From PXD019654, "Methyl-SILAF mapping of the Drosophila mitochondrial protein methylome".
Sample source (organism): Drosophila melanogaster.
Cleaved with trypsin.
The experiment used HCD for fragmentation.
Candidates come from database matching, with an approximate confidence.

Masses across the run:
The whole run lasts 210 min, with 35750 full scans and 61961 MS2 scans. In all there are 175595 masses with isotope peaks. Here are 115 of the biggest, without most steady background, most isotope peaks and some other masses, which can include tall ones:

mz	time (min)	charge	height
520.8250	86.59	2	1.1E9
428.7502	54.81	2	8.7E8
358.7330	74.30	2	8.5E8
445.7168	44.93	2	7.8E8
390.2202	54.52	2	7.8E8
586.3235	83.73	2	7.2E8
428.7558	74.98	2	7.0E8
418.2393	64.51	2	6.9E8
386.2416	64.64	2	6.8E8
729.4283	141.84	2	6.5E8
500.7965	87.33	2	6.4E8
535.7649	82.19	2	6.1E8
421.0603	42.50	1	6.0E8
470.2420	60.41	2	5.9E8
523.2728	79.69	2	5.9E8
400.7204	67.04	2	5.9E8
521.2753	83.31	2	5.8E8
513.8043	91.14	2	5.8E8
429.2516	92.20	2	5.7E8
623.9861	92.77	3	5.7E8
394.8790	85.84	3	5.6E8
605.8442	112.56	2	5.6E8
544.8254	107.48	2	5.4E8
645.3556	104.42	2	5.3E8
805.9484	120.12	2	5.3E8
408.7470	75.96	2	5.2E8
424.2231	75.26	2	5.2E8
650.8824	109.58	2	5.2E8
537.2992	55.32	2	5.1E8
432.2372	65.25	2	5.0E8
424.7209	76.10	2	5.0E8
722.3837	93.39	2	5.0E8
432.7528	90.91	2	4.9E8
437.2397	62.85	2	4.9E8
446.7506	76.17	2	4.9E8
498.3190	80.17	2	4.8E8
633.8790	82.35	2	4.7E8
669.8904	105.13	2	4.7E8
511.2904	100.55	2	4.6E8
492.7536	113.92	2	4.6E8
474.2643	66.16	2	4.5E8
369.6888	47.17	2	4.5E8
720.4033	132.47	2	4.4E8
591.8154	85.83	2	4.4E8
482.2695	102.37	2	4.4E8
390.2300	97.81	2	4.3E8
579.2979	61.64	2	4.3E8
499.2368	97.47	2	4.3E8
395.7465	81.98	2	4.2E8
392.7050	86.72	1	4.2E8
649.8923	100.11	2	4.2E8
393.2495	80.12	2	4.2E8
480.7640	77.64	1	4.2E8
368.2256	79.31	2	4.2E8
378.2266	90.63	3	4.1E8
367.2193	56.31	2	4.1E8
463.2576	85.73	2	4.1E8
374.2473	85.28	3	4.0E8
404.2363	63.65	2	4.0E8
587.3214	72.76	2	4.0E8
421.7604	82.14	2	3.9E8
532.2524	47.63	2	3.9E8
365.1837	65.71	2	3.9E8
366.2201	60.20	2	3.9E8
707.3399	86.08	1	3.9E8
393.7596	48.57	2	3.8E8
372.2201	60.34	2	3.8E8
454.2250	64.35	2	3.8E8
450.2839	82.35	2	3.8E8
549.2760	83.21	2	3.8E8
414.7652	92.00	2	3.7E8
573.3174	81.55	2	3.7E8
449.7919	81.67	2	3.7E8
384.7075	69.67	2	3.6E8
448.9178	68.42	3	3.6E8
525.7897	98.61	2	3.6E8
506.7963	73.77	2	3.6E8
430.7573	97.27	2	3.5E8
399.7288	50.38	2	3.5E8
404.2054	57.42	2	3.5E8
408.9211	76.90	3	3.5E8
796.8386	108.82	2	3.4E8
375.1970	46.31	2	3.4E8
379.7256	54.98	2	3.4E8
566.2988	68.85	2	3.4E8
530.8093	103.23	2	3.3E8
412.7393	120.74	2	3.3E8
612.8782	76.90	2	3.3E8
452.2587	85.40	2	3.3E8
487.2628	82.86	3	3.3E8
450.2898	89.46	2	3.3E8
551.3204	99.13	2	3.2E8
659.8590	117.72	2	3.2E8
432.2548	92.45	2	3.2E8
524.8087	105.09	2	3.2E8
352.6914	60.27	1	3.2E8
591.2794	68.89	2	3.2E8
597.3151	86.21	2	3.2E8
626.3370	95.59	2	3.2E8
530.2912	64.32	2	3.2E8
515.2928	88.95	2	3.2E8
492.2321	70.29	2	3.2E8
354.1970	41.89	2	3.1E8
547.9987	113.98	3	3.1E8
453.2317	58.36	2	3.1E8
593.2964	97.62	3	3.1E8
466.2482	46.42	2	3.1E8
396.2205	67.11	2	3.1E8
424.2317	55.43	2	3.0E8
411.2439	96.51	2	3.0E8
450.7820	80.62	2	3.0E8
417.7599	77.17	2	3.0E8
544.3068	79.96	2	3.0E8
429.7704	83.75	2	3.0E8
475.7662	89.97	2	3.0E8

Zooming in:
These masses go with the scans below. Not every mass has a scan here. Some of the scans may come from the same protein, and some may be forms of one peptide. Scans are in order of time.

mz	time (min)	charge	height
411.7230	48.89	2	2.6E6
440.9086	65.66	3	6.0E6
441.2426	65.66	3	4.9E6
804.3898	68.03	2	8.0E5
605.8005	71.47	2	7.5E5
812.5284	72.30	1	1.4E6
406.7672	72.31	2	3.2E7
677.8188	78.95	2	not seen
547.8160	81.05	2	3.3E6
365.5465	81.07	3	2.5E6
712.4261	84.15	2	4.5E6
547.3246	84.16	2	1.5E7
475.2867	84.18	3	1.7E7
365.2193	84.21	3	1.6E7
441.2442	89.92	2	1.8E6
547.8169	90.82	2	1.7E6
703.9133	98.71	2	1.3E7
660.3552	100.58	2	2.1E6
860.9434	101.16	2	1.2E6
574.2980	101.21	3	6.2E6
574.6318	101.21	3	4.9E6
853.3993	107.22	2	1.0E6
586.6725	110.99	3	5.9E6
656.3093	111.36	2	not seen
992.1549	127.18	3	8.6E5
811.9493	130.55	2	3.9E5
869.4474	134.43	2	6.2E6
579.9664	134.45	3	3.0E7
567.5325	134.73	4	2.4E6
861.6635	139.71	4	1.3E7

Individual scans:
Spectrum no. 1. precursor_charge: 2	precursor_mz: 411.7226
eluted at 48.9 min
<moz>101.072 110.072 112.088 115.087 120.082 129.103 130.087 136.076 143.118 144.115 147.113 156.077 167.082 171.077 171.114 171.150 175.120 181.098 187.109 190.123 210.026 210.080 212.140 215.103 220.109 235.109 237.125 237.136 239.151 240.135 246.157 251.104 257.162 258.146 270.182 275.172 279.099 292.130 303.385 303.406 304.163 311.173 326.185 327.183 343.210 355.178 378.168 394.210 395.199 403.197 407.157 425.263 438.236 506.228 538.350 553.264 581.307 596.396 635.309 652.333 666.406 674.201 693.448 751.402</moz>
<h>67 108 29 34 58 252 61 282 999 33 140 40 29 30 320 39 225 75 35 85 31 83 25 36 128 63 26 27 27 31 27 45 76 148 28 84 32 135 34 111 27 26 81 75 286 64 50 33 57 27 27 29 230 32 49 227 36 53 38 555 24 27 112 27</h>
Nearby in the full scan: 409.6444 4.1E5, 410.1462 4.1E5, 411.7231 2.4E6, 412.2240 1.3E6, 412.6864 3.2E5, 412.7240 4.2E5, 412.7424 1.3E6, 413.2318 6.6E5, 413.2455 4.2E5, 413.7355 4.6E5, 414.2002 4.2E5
Marked peaks: 147.113 = y1 +K, 275.172 = y2 +Q, 438.236 = y3 +Y, 553.264 = y4 +D, 652.333 = y5 +V, 751.402 = y6 +V, 171.114 = b2 +AV, 270.182 = b3 +V, 129.103 = y1-H2O, 130.087 = y1-NH3, 257.162 = y2-H2O, 258.146 = y2-NH3, 635.309 = y5-NH3, 143.118 = a2, 187.109 = internal-VD-CO, 215.103 = internal-VD, 251.104 = internal-DY-CO, 279.099 = internal-DY, 292.130 = internal-YQ, 378.168 = internal-VDY, 407.157 = internal-DYQ, 506.228 = internal-VDYQ, 101.072 = Q immonium, 136.076 = Y immonium
Possible peptides: {"AVVDYQK": "very high"}
Source protein: S-adenosylmethionine synthase (Sams, P40320)

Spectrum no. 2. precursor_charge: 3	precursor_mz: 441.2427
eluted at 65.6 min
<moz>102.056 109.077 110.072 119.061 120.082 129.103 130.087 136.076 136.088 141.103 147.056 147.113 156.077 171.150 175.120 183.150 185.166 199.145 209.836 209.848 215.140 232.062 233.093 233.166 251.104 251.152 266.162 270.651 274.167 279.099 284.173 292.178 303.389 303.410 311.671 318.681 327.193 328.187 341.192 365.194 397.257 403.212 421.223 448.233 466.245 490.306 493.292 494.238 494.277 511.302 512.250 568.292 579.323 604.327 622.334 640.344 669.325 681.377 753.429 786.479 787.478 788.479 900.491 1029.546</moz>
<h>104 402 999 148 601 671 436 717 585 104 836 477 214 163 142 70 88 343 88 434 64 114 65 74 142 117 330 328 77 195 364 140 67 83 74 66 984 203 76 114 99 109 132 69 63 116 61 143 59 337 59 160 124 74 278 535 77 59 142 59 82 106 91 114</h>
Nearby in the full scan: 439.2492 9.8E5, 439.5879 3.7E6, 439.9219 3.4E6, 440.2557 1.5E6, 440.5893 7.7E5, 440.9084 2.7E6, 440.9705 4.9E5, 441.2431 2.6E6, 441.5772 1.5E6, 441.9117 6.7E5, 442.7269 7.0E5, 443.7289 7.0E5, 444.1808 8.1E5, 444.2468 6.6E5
Marked peaks: 147.113 = y1 +K, 284.173 = y2 +H, 341.192 = y3 +G, 129.103 = b2++ +KK, 130.087 = y1-NH3, 266.162 = y2-H2O, 110.072 = H immonium, 120.082 = F immonium, 136.076 = Y immonium
Possible peptides: {"KKAAPSYSFGHK picked at isotope +1": "low"}
Source protein: Uncharacterized protein, isoform I (Dmel\CG8086, M9PB71), if the peptide is right

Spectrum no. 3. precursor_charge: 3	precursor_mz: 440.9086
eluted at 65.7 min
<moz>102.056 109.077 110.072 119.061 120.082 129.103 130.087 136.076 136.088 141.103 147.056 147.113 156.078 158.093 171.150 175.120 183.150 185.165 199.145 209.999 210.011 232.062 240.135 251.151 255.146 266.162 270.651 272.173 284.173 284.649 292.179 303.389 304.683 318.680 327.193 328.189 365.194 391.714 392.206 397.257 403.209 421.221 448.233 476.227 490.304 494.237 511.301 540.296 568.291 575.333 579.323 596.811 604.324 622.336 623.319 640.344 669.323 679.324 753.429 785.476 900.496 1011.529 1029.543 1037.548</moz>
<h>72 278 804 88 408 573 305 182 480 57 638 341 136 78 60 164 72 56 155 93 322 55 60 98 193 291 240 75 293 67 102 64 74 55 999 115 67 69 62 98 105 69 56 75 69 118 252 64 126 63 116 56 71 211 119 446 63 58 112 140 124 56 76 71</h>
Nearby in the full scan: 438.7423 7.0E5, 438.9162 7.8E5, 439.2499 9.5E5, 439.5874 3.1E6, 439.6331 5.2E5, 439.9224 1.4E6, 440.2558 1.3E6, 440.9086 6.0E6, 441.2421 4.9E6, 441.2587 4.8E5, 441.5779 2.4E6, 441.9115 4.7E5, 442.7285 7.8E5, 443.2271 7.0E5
Marked peaks: 147.113 = y1 +K, 284.173 = y2 +H, 596.811 = y11++, 129.103 = b2++ +KK, 1037.548 = b10, 130.087 = y1-NH3, 266.162 = y2-H2O, 240.135 = internal-AAP, 110.072 = H immonium, 120.082 = F immonium, 136.076 = Y immonium
Possible peptides: {"KKAAPSYSFGHK": "low"}
Source protein: Uncharacterized protein, isoform I (Dmel\CG8086, M9PB71), if the peptide is right

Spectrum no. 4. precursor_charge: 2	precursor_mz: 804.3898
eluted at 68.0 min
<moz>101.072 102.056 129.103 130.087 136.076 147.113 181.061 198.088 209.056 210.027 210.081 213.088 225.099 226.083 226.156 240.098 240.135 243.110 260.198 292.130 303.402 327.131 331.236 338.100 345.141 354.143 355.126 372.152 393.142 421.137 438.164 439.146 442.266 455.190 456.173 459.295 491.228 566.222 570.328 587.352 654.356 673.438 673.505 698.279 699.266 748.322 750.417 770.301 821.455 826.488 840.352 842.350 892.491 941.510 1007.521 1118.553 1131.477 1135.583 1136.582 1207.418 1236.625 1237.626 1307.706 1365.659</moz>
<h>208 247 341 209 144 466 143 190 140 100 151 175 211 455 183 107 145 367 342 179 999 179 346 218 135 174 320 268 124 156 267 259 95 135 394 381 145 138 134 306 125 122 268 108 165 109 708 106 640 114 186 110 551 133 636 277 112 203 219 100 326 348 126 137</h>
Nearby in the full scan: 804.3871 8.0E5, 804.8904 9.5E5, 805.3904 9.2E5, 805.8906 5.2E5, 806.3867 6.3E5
Marked peaks: 147.113 = y1 +K, 260.198 = y2 +L, 331.236 = y3 +A, 459.295 = y4 +Q, 587.352 = y5 +Q, 750.417 = y6 +Y, 821.455 = y7 +A, 892.491 = y8 +A, 1007.521 = y9 +D, 1135.583 = y10 +Q, 1236.625 = y11 +T, 1365.659 = y12 +E, 243.110 = b2 +QN, 372.152 = b3 +E, 129.103 = y1-H2O, 130.087 = y1-NH3, 442.266 = y4-NH3, 570.328 = y5-NH3, 1118.553 = y10-NH3, 225.099 = b2-H2O, 226.083 = b2-NH3, 354.143 = b3-H2O, 355.126 = b3-NH3, 455.190 = b4-H2O, 456.173 = b4-NH3, 698.279 = b6-H2O, 699.266 = b6-NH3, 770.301 = b7-NH3, 840.352 = b8-H2O, 1131.477 = b10-H2O, 101.072 = a1, 292.130 = internal-YQ, 327.131 = internal-NET-H2O, 345.141 = internal-NET, 491.228 = internal-AYQQ, 102.056 = E immonium, 136.076 = Y immonium, 1136.582 = y10 isotope, 1237.626 = y11 isotope
Possible peptides: {"QNETQDAAYQQALK": "very high"}
Source protein: SD19268p (Dmel\CG8778, A1Z934)

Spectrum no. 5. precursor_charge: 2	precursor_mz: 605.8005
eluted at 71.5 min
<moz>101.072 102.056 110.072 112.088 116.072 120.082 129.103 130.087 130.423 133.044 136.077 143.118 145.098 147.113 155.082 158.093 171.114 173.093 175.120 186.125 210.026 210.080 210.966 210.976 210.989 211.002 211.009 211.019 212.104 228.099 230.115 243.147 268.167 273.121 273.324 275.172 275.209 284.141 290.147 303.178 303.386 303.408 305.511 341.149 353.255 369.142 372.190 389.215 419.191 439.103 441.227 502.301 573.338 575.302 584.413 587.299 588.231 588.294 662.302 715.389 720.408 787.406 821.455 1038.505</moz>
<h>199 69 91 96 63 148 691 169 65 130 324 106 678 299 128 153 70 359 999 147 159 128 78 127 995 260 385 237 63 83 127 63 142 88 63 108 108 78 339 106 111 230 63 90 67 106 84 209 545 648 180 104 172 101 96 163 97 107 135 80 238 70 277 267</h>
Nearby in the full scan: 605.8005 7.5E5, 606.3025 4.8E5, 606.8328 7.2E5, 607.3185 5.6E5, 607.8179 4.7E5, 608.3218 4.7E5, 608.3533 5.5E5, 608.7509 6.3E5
Marked peaks: 147.113 = y1 +K, 275.172 = y2 +Q, 389.215 = y3 +N, 502.301 = y4 +L, 573.338 = y5 +A, 720.408 = y6 +F, 821.455 = y7 +T, 1038.505 = y9 +GC(cam), 173.093 = b2 +TA, 230.115 = b3 +G, 129.103 = y1-H2O, 130.087 = y1-NH3, 372.190 = y3-NH3, 155.082 = b2-H2O, 212.104 = b3-H2O, 145.098 = a2, 101.072 = Q immonium, 120.082 = F immonium, 133.044 = C(cam) immonium
Possible peptides: {"TAGC(cam)TFALNQK": "very high"}
Source protein: Microsomal triacylglycerol transfer protein (Mtp, Q9VIH3)

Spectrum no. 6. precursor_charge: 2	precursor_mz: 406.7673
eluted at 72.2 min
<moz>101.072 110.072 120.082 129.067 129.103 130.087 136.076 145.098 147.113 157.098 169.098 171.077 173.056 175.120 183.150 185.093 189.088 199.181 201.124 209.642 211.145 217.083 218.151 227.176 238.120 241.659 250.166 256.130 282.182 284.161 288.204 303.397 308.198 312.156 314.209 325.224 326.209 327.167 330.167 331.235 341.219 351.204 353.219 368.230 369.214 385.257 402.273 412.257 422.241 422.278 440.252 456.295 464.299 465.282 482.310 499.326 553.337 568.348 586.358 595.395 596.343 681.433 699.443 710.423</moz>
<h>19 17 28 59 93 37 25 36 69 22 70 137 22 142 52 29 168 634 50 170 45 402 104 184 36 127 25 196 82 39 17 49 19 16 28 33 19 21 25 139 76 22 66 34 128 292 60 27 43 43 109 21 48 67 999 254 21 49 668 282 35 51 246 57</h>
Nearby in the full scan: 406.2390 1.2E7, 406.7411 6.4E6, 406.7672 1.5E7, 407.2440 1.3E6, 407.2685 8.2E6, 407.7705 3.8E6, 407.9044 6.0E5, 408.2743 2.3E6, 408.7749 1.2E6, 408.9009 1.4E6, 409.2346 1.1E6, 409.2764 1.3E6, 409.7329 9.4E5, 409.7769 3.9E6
Marked peaks: 147.113 = y1 +K, 218.151 = y2 +A, 331.235 = y3 +L, 402.273 = y4 +A, 499.326 = y5 +P, 250.166 = y5++, 586.358 = y6 +S, 699.443 = y7 +L, 227.176 = b2 +IL, 314.209 = b3 +S, 129.103 = y1-H2O, 130.087 = y1-NH3, 201.124 = y2-NH3, 568.348 = y6-H2O, 681.433 = y7-H2O, 341.219 = y7-H2O++, 199.181 = a2, 238.120 = internal-SPA-H2O, 256.130 = internal-SPA, 282.182 = internal-PAL, 353.219 = internal-PALA, 369.214 = internal-LSPA
Possible peptides: {"ILSPALAK": "very high"}
Source protein: SD19268p (Dmel\CG8778, A1Z934)
Looks chimeric with: TDLPPIR [z=2] - 175.120 = y1, 217.083 = b2, 288.204 = y2, 330.167 = b3, 385.257 = y3, 482.310 = y4, 595.395 = y5, 710.423 = y6

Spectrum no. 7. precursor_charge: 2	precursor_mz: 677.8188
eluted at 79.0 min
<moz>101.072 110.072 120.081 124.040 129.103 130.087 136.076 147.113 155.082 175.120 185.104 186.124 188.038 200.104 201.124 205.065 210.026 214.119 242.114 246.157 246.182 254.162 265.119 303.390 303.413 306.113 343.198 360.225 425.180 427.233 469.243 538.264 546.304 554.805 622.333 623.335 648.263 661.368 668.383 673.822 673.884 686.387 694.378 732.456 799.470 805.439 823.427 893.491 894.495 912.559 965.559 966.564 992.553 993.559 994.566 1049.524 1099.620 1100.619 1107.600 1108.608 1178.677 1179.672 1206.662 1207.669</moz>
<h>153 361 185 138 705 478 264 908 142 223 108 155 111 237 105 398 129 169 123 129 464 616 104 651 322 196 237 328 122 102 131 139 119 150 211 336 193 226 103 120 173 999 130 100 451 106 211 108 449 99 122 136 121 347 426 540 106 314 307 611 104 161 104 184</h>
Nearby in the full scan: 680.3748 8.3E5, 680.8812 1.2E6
Marked peaks: 147.113 = y1 +K, 246.182 = y2 +V, 623.335 = y5 +TEF, 694.378 = y6 +A, 823.427 = y7 +E, 1049.524 = y9 +PE, 205.065 = b2 +GM(ox), 306.113 = b3 +T, 129.103 = y1-H2O, 130.087 = y1-NH3, 242.114 = b3-CH4SO, 120.081 = F immonium
Possible peptides: {"GM(ox)TPEEATEFVK": "very high"}
Source protein: SD19268p (Dmel\CG8778, A1Z934)
Looks chimeric with: GAAQNIIPAATGAAK [z=2] - 200.104 = b3, 686.387 = y8, 799.470 = y9, 912.559 = y10

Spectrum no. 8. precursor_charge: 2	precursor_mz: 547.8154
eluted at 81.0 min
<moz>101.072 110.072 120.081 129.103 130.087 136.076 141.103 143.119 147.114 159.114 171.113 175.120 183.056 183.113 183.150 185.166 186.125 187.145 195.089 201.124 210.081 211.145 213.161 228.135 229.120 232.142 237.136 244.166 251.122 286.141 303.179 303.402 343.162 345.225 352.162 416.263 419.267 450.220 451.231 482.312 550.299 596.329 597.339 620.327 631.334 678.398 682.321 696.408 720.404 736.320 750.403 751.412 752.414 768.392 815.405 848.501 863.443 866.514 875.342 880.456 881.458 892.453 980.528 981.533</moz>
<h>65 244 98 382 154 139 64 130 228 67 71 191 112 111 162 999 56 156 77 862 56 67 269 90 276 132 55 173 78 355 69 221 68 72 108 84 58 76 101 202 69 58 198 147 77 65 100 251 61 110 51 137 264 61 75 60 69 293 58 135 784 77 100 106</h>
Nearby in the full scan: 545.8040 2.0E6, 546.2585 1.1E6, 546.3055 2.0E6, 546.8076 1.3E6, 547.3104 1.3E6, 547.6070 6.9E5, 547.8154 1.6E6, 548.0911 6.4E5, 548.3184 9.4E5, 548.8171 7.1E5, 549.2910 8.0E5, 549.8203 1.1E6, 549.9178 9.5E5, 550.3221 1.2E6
Marked peaks: 147.114 = y1 +K, 482.312 = y4 +HVV, 597.339 = y5 +N(deam), 696.408 = y6 +V, 866.514 = y8 +GL, 229.120 = b2 +DL, 286.141 = b3 +G, 129.103 = y1-H2O, 130.087 = y1-NH3, 201.124 = a2, 352.162 = internal-VN(deam)H, 451.231 = internal-VN(deam)HV, 110.072 = H immonium
Possible peptides: {"DLGLVN(deam)HVVK": "very high"}
Source protein: SD19268p (Dmel\CG8778, A1Z934)

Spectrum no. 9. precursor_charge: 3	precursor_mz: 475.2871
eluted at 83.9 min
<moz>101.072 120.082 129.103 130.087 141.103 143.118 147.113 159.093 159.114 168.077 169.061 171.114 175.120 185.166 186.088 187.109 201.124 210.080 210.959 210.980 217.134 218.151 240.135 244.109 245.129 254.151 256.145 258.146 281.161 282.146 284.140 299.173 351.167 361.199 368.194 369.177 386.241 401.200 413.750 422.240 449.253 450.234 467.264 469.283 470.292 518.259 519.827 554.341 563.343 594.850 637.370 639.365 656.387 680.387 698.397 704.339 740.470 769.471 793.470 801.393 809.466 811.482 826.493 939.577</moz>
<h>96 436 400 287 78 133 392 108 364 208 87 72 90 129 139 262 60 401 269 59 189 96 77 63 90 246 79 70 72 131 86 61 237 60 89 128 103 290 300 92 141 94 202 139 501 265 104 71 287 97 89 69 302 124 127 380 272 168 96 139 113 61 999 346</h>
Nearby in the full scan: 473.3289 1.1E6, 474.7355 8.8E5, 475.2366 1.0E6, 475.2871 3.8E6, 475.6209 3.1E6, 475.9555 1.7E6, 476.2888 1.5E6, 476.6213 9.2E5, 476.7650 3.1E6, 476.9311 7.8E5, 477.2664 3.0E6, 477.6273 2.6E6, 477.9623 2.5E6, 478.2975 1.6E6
Marked peaks: 147.113 = y1 +K, 218.151 = y2 +A, 386.241 = y4 +PA, 656.387 = y6 +NR, 769.471 = y7 +L, 826.493 = y8 +G, 413.750 = y8++, 939.577 = y9 +I, 470.292 = y9++, 519.827 = y10++ +V, 563.343 = y11++ +S, 186.088 = b2 +QG, 299.173 = b3 +I, 129.103 = y1-H2O, 130.087 = y1-NH3, 201.124 = y2-NH3, 809.466 = y8-NH3, 554.341 = y11-H2O++, 168.077 = b2-H2O, 169.061 = b2-NH3, 281.161 = b3-H2O, 282.146 = b3-NH3, 368.194 = b4-H2O, 369.177 = b4-NH3, 467.264 = b5-H2O, 637.370 = b7-H2O, 594.850 = b12-H2O++, 101.072 = a1, 469.283 = precursor-H2O+++, 143.118 = internal-GI-CO, 159.114 = internal-SV-CO, 171.114 = internal-GI, 187.109 = internal-SV, 240.135 = internal-PAA, 258.146 = internal-GIS
Possible peptides: {"QGISVIGLNRPAAK": "very high"}
Source protein: SD19268p (Dmel\CG8778, A1Z934)

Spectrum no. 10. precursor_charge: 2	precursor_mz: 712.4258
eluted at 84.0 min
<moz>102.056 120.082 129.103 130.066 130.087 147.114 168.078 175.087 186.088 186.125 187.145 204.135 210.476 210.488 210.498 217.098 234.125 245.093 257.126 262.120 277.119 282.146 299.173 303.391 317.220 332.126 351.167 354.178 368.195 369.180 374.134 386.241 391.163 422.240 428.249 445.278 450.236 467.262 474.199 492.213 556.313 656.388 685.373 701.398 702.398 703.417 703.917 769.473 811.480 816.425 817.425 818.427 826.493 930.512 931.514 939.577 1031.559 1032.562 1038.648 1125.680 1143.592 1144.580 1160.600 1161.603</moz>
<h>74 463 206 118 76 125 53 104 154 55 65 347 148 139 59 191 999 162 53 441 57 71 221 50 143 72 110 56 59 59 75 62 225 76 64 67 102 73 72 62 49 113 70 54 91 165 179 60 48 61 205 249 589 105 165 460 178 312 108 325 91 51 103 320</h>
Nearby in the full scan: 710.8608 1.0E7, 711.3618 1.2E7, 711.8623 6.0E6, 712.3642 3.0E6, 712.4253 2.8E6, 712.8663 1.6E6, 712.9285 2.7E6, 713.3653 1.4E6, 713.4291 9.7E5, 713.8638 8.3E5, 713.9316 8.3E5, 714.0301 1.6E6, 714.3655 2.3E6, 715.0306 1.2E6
Same neutral mass as scan 9, at another charge and at about the same time. Recurring here: scan 9's b2, b3, y1, y4, y6, y7, y8 and y9.
Marked peaks: 147.114 = y1 +K, 386.241 = y4 +PAA, 656.388 = y6 +NR, 769.473 = y7 +L, 826.493 = y8 +G, 939.577 = y9 +I, 1038.648 = y10 +V, 1125.680 = y11 +S, 186.088 = b2 +QG, 299.173 = b3 +I, 129.103 = y1-H2O, 130.087 = y1-NH3, 168.078 = b2-H2O, 282.146 = b3-NH3, 368.195 = b4-H2O, 369.180 = b4-NH3, 467.262 = b5-H2O, 703.417 = precursor-H2O++, 703.917 = precursor-NH3++
Possible peptides: {"QGISVIGLNRPAAK": "very high"}
Source protein: SD19268p (Dmel\CG8778, A1Z934)
Looks chimeric with: NFETLDQQQLGK [z=2] - 204.135 = y2, 262.120 = b2, 317.220 = y3, 391.163 = b3, 445.278 = y4, 492.213 = b4, 701.398 = y6, 816.425 = y7

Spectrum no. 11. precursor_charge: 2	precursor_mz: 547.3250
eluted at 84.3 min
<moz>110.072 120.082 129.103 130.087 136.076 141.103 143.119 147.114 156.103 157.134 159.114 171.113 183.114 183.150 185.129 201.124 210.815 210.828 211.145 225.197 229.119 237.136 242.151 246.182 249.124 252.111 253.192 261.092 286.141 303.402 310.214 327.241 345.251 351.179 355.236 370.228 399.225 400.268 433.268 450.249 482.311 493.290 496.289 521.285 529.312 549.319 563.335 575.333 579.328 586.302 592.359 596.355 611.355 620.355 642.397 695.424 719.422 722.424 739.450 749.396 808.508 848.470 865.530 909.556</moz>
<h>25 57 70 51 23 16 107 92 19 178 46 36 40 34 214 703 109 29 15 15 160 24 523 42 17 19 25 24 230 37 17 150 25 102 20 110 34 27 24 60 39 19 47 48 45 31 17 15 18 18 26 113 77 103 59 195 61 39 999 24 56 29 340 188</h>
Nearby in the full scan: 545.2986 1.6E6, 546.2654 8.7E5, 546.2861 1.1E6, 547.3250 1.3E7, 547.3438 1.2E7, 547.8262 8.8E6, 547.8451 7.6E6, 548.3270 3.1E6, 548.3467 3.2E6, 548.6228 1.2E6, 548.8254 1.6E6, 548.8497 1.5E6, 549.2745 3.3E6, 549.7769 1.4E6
Against scan 8, this peptide measures about 0.98 Da lighter. Shared peaks include scan 8's b2, b3, y1 and y4. Moved by the same mass: scan 8's y5 to 596.355, y6 to 695.424, y8 to 865.530.
Marked peaks: 147.114 = y1 +K, 246.182 = y2 +V, 345.251 = y3 +V, 482.311 = y4 +H, 596.355 = y5 +N, 695.424 = y6 +V, 808.508 = y7 +L, 865.530 = y8 +G, 433.268 = y8++, 229.119 = b2 +DL, 286.141 = b3 +G, 399.225 = b4 +L, 749.396 = b7 +VNH, 848.470 = b8 +V, 129.103 = y1-H2O, 130.087 = y1-NH3, 327.241 = y3-H2O, 579.328 = y5-NH3, 201.124 = a2, 351.179 = internal-VNH, 450.249 = internal-VNHV, 110.072 = H immonium
Possible peptides: {"DLGLVNHVVK": "very high"}
Source protein: SD19268p (Dmel\CG8778, A1Z934)
Looks chimeric with: ALGLPIERPK [z=2] - 185.129 = b2, 242.151 = b3, 355.236 = b4, 400.268 = y3, 529.312 = y4, 642.397 = y5, 739.450 = y6, 909.556 = y8

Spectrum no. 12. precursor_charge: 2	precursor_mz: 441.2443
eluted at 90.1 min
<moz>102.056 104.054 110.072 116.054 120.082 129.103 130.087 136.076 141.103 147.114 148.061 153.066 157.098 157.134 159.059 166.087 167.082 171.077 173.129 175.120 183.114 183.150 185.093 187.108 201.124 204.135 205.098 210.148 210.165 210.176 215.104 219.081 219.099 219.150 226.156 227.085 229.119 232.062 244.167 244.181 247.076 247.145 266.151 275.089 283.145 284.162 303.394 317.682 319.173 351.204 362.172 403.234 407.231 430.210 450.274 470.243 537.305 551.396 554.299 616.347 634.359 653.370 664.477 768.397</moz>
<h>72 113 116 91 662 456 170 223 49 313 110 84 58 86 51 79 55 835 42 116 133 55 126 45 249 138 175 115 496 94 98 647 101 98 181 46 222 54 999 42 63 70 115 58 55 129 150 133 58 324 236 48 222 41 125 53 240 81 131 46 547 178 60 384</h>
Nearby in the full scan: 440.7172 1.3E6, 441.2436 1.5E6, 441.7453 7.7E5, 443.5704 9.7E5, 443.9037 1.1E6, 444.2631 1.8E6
Marked peaks: 147.114 = y1 +K, 244.167 = y2 +P, 407.231 = y3 +Y, 554.299 = y4 +F, 653.370 = y5 +V, 768.397 = y6 +D, 229.119 = b2 +ID, 129.103 = y1-H2O, 130.087 = y1-NH3, 226.156 = y2-H2O, 201.124 = a2, 362.172 = internal-DVF, 120.082 = F immonium, 136.076 = Y immonium
Possible peptides: {"IDVFYPK": "very high"}
Source protein: Gram-negative bacteria-binding protein 3 (GNBP3, Q9NHA8)

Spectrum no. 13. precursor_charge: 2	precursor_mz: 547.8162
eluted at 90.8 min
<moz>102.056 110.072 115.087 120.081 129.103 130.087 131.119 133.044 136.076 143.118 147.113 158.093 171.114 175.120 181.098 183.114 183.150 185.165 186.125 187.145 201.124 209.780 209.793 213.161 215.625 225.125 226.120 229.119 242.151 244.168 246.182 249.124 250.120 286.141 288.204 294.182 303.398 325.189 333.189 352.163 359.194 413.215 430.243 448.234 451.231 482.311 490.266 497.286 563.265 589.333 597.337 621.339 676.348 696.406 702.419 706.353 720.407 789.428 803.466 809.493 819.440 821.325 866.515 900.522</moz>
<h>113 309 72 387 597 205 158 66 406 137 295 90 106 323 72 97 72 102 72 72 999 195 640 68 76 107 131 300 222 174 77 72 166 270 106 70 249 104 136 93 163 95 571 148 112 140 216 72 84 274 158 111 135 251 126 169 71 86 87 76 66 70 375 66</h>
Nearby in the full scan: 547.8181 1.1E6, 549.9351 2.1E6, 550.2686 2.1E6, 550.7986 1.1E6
Same precursor as scan 8, but 10 min later. Shared peaks include scan 8's b2, b3, y1, y4, y5, y6 and y8.
Marked peaks: 147.113 = y1 +K, 246.182 = y2 +V, 482.311 = y4 +HV, 597.337 = y5 +N(deam), 696.406 = y6 +V, 809.493 = y7 +L, 866.515 = y8 +G, 229.119 = b2 +DL, 286.141 = b3 +G, 129.103 = y1-H2O, 130.087 = y1-NH3, 201.124 = a2, 352.163 = internal-VN(deam)H, 451.231 = internal-VN(deam)HV, 110.072 = H immonium
Possible peptides: {"DLGLVN(deam)HVVK": "very high"}
Source protein: SD19268p (Dmel\CG8778, A1Z934)

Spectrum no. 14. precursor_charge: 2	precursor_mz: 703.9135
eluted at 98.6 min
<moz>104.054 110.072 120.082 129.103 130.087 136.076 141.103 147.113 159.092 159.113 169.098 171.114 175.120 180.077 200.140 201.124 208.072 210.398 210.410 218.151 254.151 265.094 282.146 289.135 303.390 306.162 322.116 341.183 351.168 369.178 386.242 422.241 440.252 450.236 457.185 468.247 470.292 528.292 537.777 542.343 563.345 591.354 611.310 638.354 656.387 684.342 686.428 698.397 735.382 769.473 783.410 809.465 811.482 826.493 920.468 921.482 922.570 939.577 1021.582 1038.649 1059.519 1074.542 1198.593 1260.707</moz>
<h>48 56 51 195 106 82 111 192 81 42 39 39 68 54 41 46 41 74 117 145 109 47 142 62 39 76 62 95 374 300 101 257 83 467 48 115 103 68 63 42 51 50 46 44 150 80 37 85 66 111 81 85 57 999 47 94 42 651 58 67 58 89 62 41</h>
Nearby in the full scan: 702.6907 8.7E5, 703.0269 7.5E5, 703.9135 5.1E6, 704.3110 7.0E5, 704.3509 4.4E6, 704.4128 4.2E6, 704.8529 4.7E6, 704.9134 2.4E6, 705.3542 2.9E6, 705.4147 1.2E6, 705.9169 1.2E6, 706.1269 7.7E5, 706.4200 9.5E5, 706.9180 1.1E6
Against scan 10, this peptide measures about 17.02 Da lighter. Recurring here: that scan's y1, y4, y6, y7, y8, y9 and y10. Shifted by that mass: scan 10's b3 to 282.146.
Marked peaks: 147.113 = y1 +K, 218.151 = y2 +A, 386.242 = y4 +PA, 542.343 = y5 +R, 656.387 = y6 +N, 769.473 = y7 +L, 826.493 = y8 +G, 939.577 = y9 +I, 470.292 = y9++, 1038.649 = y10 +V, 563.345 = y11++ +S, 282.146 = b3 +(pyro)-QGI, 369.178 = b4 +S, 468.247 = b5 +V, 638.354 = b7 +IG, 1021.582 = b10 +LNR, 1260.707 = b13 +PAA, 129.103 = y1-H2O, 130.087 = y1-NH3, 200.140 = y2-H2O, 201.124 = y2-NH3, 809.465 = y8-NH3, 351.168 = b4-H2O, 450.236 = b5-H2O, 254.151 = a3, 341.183 = a4, 440.252 = a5, 141.103 = internal-PA-CO, 169.098 = internal-PA, 171.114 = internal-GI
Possible peptides: {"(pyro)-QGISVIGLNRPAAK": "very high"}
Source protein: SD19268p (Dmel\CG8778, A1Z934)
Looks chimeric with: WFGPHVAYTMAK [z=2] - 684.342 = y6, 783.410 = y7, 920.468 = y8, 1074.542 = y10

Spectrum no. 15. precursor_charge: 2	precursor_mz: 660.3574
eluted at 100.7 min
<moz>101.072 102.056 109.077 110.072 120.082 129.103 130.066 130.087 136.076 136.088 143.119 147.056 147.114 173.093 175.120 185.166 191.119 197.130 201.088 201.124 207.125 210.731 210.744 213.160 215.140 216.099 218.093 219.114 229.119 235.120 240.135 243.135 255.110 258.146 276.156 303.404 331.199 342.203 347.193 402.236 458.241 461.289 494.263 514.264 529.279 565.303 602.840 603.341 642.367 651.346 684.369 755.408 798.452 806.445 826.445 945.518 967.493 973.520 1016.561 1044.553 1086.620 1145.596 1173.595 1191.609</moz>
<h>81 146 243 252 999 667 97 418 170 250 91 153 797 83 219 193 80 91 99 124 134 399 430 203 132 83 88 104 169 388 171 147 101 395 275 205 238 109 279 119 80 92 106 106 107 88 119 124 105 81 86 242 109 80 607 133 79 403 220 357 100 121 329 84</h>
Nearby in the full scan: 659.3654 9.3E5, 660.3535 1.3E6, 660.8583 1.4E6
Marked peaks: 147.114 = y1 +K, 276.156 = y2 +E, 347.193 = y3 +A, 494.263 = y4 +F, 565.303 = y5 +A, 806.445 = y8 +GLA, 602.840 = y11++ +RLE, 514.264 = b4, 684.369 = b6 +GL, 755.408 = b7 +A, 826.445 = b8 +A, 973.520 = b9 +F, 1044.553 = b10 +A, 1173.595 = b11 +E, 129.103 = y1-H2O, 130.087 = y1-NH3, 258.146 = y2-H2O, 255.110 = b2-NH3, 798.452 = a8, 945.518 = a9, 1016.561 = a10, 1145.596 = a11, 651.346 = precursor-H2O++, 173.093 = internal-AE-CO, 191.119 = internal-AF-CO, 201.088 = internal-AE, 215.140 = internal-LE-CO, 219.114 = internal-AF, 243.135 = internal-LE, 102.056 = E immonium, 120.082 = F immonium, 603.341 = y11++ isotope
Possible peptides: {"DRLEGLAAFAEK": "very high"}
Source protein: SD19268p (Dmel\CG8778, A1Z934)

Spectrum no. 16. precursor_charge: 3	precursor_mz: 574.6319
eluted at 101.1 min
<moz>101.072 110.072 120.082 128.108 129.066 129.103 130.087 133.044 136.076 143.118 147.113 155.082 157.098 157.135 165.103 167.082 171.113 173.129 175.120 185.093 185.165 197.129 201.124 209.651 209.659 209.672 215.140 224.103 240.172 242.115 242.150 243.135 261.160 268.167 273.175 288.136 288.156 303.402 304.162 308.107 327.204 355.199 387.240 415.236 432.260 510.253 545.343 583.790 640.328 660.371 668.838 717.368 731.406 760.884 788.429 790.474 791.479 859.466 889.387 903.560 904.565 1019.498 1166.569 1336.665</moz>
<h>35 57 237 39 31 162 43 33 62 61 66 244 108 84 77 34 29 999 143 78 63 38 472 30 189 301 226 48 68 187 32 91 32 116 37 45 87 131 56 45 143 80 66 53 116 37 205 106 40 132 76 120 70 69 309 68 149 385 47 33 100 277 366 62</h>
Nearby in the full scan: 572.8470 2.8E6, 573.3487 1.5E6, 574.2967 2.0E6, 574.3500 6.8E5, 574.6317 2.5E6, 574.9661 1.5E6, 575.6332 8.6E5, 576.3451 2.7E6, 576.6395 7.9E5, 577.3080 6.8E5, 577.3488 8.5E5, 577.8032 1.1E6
Marked peaks: 175.120 = y1 +R, 304.162 = y2 +E, 432.260 = y3 +K, 545.343 = y4 +L, 273.175 = y4++, 660.371 = y5 +D, 731.406 = y6 +A, 788.429 = y7 +G, 859.466 = y8 +A, 1019.498 = y9 +C(cam), 510.253 = y9++, 1166.569 = y10 +F, 583.790 = y10++, 640.328 = y11++ +I, 1336.665 = y12 +G, 668.838 = y12++, 717.368 = y13++ +P, 760.884 = y14++ +S, 201.124 = b2 +SL, 288.156 = b3 +S, 415.236 = y3-NH3, 173.129 = a2, 101.072 = internal-AG-CO, 129.066 = internal-AG, 143.118 = internal-GI-CO, 155.082 = internal-PG, 157.098 = internal-SP-CO, 167.082 = internal-SP-H2O, 171.113 = internal-GI, 185.093 = internal-SP, 224.103 = internal-SPG-H2O, 242.115 = internal-SPG, 261.160 = internal-IF, 268.167 = internal-PGI, 308.107 = internal-FC(cam), 355.199 = internal-LSPG, 120.082 = F immonium, 133.044 = C(cam) immonium
Possible peptides: {"SLSPGIFC(cam)AGADLKER picked at isotope +1": "very high"}
Source protein: SD19268p (Dmel\CG8778, A1Z934)

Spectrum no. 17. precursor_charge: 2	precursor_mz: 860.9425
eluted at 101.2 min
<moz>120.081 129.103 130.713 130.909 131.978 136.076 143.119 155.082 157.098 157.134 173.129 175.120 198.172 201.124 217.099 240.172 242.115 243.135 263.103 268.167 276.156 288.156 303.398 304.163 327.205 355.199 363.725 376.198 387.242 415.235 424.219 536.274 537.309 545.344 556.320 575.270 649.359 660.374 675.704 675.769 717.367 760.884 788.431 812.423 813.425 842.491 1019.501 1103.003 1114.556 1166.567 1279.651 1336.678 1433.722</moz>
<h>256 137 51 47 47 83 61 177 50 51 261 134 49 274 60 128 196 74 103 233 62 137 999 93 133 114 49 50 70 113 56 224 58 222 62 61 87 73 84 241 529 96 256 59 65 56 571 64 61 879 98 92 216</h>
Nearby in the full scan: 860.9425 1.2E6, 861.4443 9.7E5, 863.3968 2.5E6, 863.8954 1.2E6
Marked peaks: 175.120 = y1 +R, 304.163 = y2 +E, 545.344 = y4 +LK, 660.374 = y5 +D, 788.431 = y7 +GA, 1019.501 = y9 +C(cam)A, 1166.567 = y10 +F, 1279.651 = y11 +I, 1336.678 = y12 +G, 1433.722 = y13 +P, 717.367 = y13++, 760.884 = y14++ +S, 201.124 = b2 +SL, 288.156 = b3 +S, 415.235 = y3-NH3, 575.270 = y10-NH3++, 424.219 = b5-H2O, 537.309 = b6-H2O, 173.129 = a2, 155.082 = internal-PG, 242.115 = internal-SPG, 268.167 = internal-PGI, 355.199 = internal-LSPG, 120.081 = F immonium
Possible peptides: {"SLSPGIFC(cam)AGADLKER": "very high"}
Source protein: SD19268p (Dmel\CG8778, A1Z934)

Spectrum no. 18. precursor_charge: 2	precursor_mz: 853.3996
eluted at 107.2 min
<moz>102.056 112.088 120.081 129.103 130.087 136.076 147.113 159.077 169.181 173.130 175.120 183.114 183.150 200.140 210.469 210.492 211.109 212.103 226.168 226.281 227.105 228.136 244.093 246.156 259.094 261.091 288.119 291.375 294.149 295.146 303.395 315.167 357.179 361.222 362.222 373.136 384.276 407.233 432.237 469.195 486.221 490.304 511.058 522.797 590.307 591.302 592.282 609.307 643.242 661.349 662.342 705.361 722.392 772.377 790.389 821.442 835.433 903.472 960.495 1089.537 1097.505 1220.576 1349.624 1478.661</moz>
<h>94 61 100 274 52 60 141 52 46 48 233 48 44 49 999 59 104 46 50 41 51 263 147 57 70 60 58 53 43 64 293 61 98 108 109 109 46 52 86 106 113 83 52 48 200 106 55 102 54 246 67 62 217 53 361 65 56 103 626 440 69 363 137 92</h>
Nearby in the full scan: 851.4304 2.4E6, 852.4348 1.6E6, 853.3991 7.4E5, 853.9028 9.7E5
Marked peaks: 175.120 = y1 +R, 246.156 = y2 +A, 432.237 = y3 +W, 590.307 = y5 +GT, 661.349 = y6 +A, 790.389 = y7 +E, 903.472 = y8 +L, 960.495 = y9 +G, 1089.537 = y10 +E, 1220.576 = y11 +M, 1349.624 = y12 +E, 1478.661 = y13 +E, 228.136 = b2 +LN, 357.179 = b3 +E, 486.221 = b4 +E, 772.377 = y7-H2O, 211.109 = b2-NH3, 469.195 = b4-NH3, 200.140 = a2, 159.077 = internal-GT, 244.093 = internal-NE, 259.094 = internal-EE, 261.091 = internal-EM, 373.136 = internal-NEE, 102.056 = E immonium, 112.088 = R-NH3 immonium
Possible peptides: {"LNEEMEGLEAGTWAR": "very high"}
Source protein: Gram-negative bacteria-binding protein 3 (GNBP3, Q9NHA8)

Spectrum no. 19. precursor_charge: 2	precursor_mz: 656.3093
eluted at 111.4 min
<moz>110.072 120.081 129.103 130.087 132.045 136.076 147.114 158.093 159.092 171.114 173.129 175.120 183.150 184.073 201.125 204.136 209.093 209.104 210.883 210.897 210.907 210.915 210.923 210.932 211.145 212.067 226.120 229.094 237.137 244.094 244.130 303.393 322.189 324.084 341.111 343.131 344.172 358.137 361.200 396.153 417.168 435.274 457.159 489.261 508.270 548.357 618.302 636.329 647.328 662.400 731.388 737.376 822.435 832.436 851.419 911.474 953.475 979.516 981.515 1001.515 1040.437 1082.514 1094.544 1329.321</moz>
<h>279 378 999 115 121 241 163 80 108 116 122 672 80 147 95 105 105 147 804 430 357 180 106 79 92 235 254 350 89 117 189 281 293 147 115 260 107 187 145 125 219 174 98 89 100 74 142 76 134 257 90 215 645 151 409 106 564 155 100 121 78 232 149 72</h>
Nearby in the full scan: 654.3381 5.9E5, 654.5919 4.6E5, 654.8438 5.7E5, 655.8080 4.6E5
Marked peaks: 175.120 = y1 +R, 322.189 = y2 +F, 435.274 = y3 +I, 548.357 = y4 +L, 662.400 = y5 +N, 822.435 = y6 +C(cam), 953.475 = y7 +M, 1082.514 = y8 +E, 229.094 = b2 +NN, 358.137 = b3 +E, 158.093 = y1-NH3, 212.067 = b2-NH3, 341.111 = b3-NH3, 120.081 = F immonium
Possible peptides: {"NNEMC(cam)NLIFR picked at isotope +1": "very high"}
Source protein: Microsomal triacylglycerol transfer protein (Mtp, Q9VIH3)

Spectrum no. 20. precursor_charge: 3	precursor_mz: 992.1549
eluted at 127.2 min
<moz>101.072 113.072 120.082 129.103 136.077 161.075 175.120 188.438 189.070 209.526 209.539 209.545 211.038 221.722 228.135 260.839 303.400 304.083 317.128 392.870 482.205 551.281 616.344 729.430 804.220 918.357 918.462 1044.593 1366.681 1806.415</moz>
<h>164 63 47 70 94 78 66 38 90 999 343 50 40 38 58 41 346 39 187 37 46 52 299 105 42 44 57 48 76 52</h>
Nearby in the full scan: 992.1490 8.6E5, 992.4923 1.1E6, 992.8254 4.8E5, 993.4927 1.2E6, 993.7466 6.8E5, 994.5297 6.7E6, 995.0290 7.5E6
Marked peaks: 175.120 = y1 +R, 616.344 = y5, 729.430 = y6 +I, 1366.681 = y11, 189.070 = b2 +GM, 317.128 = b3 +Q, 161.075 = a2, 101.072 = Q immonium, 136.077 = Y immonium
Possible peptides: {"GMQVDLATGYSIEEIC(cam)YSQVIPTKDR picked at isotope +1": "low"}
Source protein: SD19268p (Dmel\CG8778, A1Z934), if the peptide is right

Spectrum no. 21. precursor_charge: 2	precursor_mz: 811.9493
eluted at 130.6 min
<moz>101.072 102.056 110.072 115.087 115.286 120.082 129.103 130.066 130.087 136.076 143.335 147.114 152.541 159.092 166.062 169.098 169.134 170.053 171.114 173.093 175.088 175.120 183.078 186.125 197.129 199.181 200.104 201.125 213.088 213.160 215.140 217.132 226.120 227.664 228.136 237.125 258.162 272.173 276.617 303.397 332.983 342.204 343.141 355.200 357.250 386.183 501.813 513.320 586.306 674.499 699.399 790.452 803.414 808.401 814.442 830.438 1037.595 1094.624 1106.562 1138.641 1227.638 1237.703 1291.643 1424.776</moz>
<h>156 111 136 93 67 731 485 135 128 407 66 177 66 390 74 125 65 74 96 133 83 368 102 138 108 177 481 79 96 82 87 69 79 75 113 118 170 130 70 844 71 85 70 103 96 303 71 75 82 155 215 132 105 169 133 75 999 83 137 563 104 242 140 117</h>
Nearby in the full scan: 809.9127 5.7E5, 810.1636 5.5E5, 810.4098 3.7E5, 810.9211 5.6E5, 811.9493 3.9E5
Marked peaks: 175.120 = y1 +R, 272.173 = y2 +P, 513.320 = y4 +LQ, 699.399 = y5 +W, 1037.595 = y8 +PQI, 1138.641 = y9 +T, 1237.703 = y10 +V, 200.104 = b2 +AQ, 386.183 = b3 +W, 586.306 = b5 +VT, 183.078 = b2-NH3, 101.072 = Q immonium, 159.092 = W immonium
Possible peptides: {"AQWVTPQIWLQPR": "very high"}
Source protein: Gram-negative bacteria-binding protein 3 (GNBP3, Q9NHA8)

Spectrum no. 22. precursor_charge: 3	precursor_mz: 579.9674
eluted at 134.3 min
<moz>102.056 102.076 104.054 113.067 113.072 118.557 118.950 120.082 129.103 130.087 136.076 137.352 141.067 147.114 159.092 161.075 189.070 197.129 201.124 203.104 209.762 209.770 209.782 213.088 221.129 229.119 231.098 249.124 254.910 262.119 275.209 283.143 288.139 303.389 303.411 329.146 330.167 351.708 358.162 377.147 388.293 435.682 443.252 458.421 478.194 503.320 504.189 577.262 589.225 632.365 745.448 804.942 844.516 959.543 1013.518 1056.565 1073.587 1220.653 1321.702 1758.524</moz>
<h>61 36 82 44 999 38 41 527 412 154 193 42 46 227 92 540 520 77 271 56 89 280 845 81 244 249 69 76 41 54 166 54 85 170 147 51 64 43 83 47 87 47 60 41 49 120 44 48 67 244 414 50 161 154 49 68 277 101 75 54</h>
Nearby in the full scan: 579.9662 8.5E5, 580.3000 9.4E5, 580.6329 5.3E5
Marked peaks: 147.114 = y1 +K, 275.209 = y2 +K, 388.293 = y3 +I, 503.320 = y4 +D, 632.365 = y5 +E, 745.448 = y6 +L, 844.516 = y7 +V, 959.543 = y8 +D, 1073.587 = y9 +N, 1220.653 = y10 +F, 1321.702 = y11 +T, 189.070 = b2 +GM, 288.139 = b3 +V, 129.103 = y1-H2O, 130.087 = y1-NH3, 1056.565 = y9-NH3, 161.075 = a2, 201.124 = internal-VE-CO, 203.104 = internal-ET-CO, 213.088 = internal-ET-H2O, 221.129 = internal-TF-CO, 229.119 = internal-VE, 231.098 = internal-ET, 249.124 = internal-TF, 262.119 = internal-FN, 329.146 = internal-NDV, 330.167 = internal-VET, 358.162 = internal-LED, 377.147 = internal-FND, 478.194 = internal-TFND, 102.056 = E immonium, 104.054 = M immonium, 120.082 = F immonium
Possible peptides: {"GMVETFNDVLEDIKK": "very high"}
Source protein: SD19268p (Dmel\CG8778, A1Z934)

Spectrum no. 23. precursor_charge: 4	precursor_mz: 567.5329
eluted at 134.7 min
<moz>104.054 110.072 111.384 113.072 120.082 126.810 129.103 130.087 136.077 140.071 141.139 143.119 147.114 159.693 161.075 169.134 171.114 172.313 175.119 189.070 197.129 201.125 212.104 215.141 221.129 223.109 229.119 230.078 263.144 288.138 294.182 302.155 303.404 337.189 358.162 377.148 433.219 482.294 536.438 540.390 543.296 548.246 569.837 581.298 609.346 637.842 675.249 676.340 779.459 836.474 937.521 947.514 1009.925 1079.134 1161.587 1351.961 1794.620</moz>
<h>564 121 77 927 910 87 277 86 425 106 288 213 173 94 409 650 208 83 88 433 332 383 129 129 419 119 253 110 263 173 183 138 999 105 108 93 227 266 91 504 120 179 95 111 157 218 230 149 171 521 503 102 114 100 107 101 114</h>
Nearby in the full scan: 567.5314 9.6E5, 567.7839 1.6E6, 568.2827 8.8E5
Relative to scan 22, this peptide measures about 529.22 Da heavier. Shared peaks include scan 22's b2 and b3. Moved by the same mass: that scan's y1 to 676.340 (y6 here), y5 to 1161.587 (y10 here).
Marked peaks: 175.119 = y1 +R, 433.219 = y4 +NGS, 548.246 = y5 +D, 676.340 = y6 +K, 1161.587 = y10, 581.298 = y10++, 637.842 = y11++ +L, 189.070 = b2 +GM, 288.138 = b3 +V, 161.075 = a2, 358.162 = internal-LED, 377.148 = internal-FND, 104.054 = M immonium, 120.082 = F immonium
Possible peptides: {"GMVETFNDVLEDIKKDNGSR": "high"}
Source protein: SD19268p (Dmel\CG8778, A1Z934)

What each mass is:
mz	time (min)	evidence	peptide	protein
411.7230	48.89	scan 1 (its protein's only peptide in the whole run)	AVVDYQK	Sams (rests on one peptide)
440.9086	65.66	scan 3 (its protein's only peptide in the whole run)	KKAAPSYSFGHK (uncertain)	Uncharacterized protein, isoform I (M9PB71), if the peptide is right (rests on one peptide)
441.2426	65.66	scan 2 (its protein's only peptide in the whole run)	KKAAPSYSFGHK picked at isotope +1 (only a guess)	Uncharacterized protein, isoform I (M9PB71), if the peptide is right (rests on one peptide)
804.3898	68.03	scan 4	QNETQDAAYQQALK	SD19268p (A1Z934)
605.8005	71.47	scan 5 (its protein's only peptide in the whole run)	TAGC(cam)TFALNQK	Mtp (rests on one peptide)
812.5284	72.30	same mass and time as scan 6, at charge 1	ILSPALAK	SD19268p (A1Z934)
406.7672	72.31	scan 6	ILSPALAK	SD19268p (A1Z934)
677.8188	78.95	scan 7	GM(ox)TPEEATEFVK	SD19268p (A1Z934)
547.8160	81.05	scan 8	DLGLVN(deam)HVVK	SD19268p (A1Z934)
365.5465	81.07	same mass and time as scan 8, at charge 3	DLGLVN(deam)HVVK	SD19268p (A1Z934)
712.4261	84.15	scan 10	QGISVIGLNRPAAK	SD19268p (A1Z934)
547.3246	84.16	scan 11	DLGLVNHVVK	SD19268p (A1Z934)
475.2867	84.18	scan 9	QGISVIGLNRPAAK	SD19268p (A1Z934)
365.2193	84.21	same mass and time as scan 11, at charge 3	DLGLVNHVVK	SD19268p (A1Z934)
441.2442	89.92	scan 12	IDVFYPK	GNBP3
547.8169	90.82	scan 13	DLGLVN(deam)HVVK	SD19268p (A1Z934)
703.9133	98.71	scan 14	(pyro)-QGISVIGLNRPAAK	SD19268p (A1Z934)
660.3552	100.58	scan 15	DRLEGLAAFAEK	SD19268p (A1Z934)
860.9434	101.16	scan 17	SLSPGIFC(cam)AGADLKER	SD19268p (A1Z934)
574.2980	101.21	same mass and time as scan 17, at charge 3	SLSPGIFC(cam)AGADLKER	SD19268p (A1Z934)
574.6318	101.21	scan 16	SLSPGIFC(cam)AGADLKER picked at isotope +1	SD19268p (A1Z934)
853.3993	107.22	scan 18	LNEEMEGLEAGTWAR	GNBP3
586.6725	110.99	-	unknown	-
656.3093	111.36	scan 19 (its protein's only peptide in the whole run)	NNEMC(cam)NLIFR picked at isotope +1	Mtp (rests on one peptide)
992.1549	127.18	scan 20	GMQVDLATGYSIEEIC(cam)YSQVIPTKDR picked at isotope +1 (uncertain)	SD19268p (A1Z934), if the peptide is right
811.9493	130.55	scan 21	AQWVTPQIWLQPR	GNBP3
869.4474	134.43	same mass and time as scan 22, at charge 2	GMVETFNDVLEDIKK	SD19268p (A1Z934)
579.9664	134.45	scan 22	GMVETFNDVLEDIKK	SD19268p (A1Z934)
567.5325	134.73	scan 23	GMVETFNDVLEDIKKDNGSR	SD19268p (A1Z934)
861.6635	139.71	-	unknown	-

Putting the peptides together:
- Scans 4, 6, 7, 8, 9, 10, 11, 13, 14, 15, 16, 17, 22 and 23: 9 peptides of SD19268p (Dmel\CG8778, A1Z934). These scans cover residues 47-60, 66-85, 91-106, 108-119, 187-194, 210-233 and 280-291 of its 299 residues. Scan 20 may belong here too.
- Scans 5 and 19: 2 peptides of Microsomal triacylglycerol transfer protein (Mtp, Q9VIH3). These scans cover residues 864-884 of its 886 residues.
- Scans 12, 18 and 21: 3 peptides of Gram-negative bacteria-binding protein 3 (GNBP3, Q9NHA8). These scans cover residues 33-39, 60-74 and 297-309 of its 490 residues.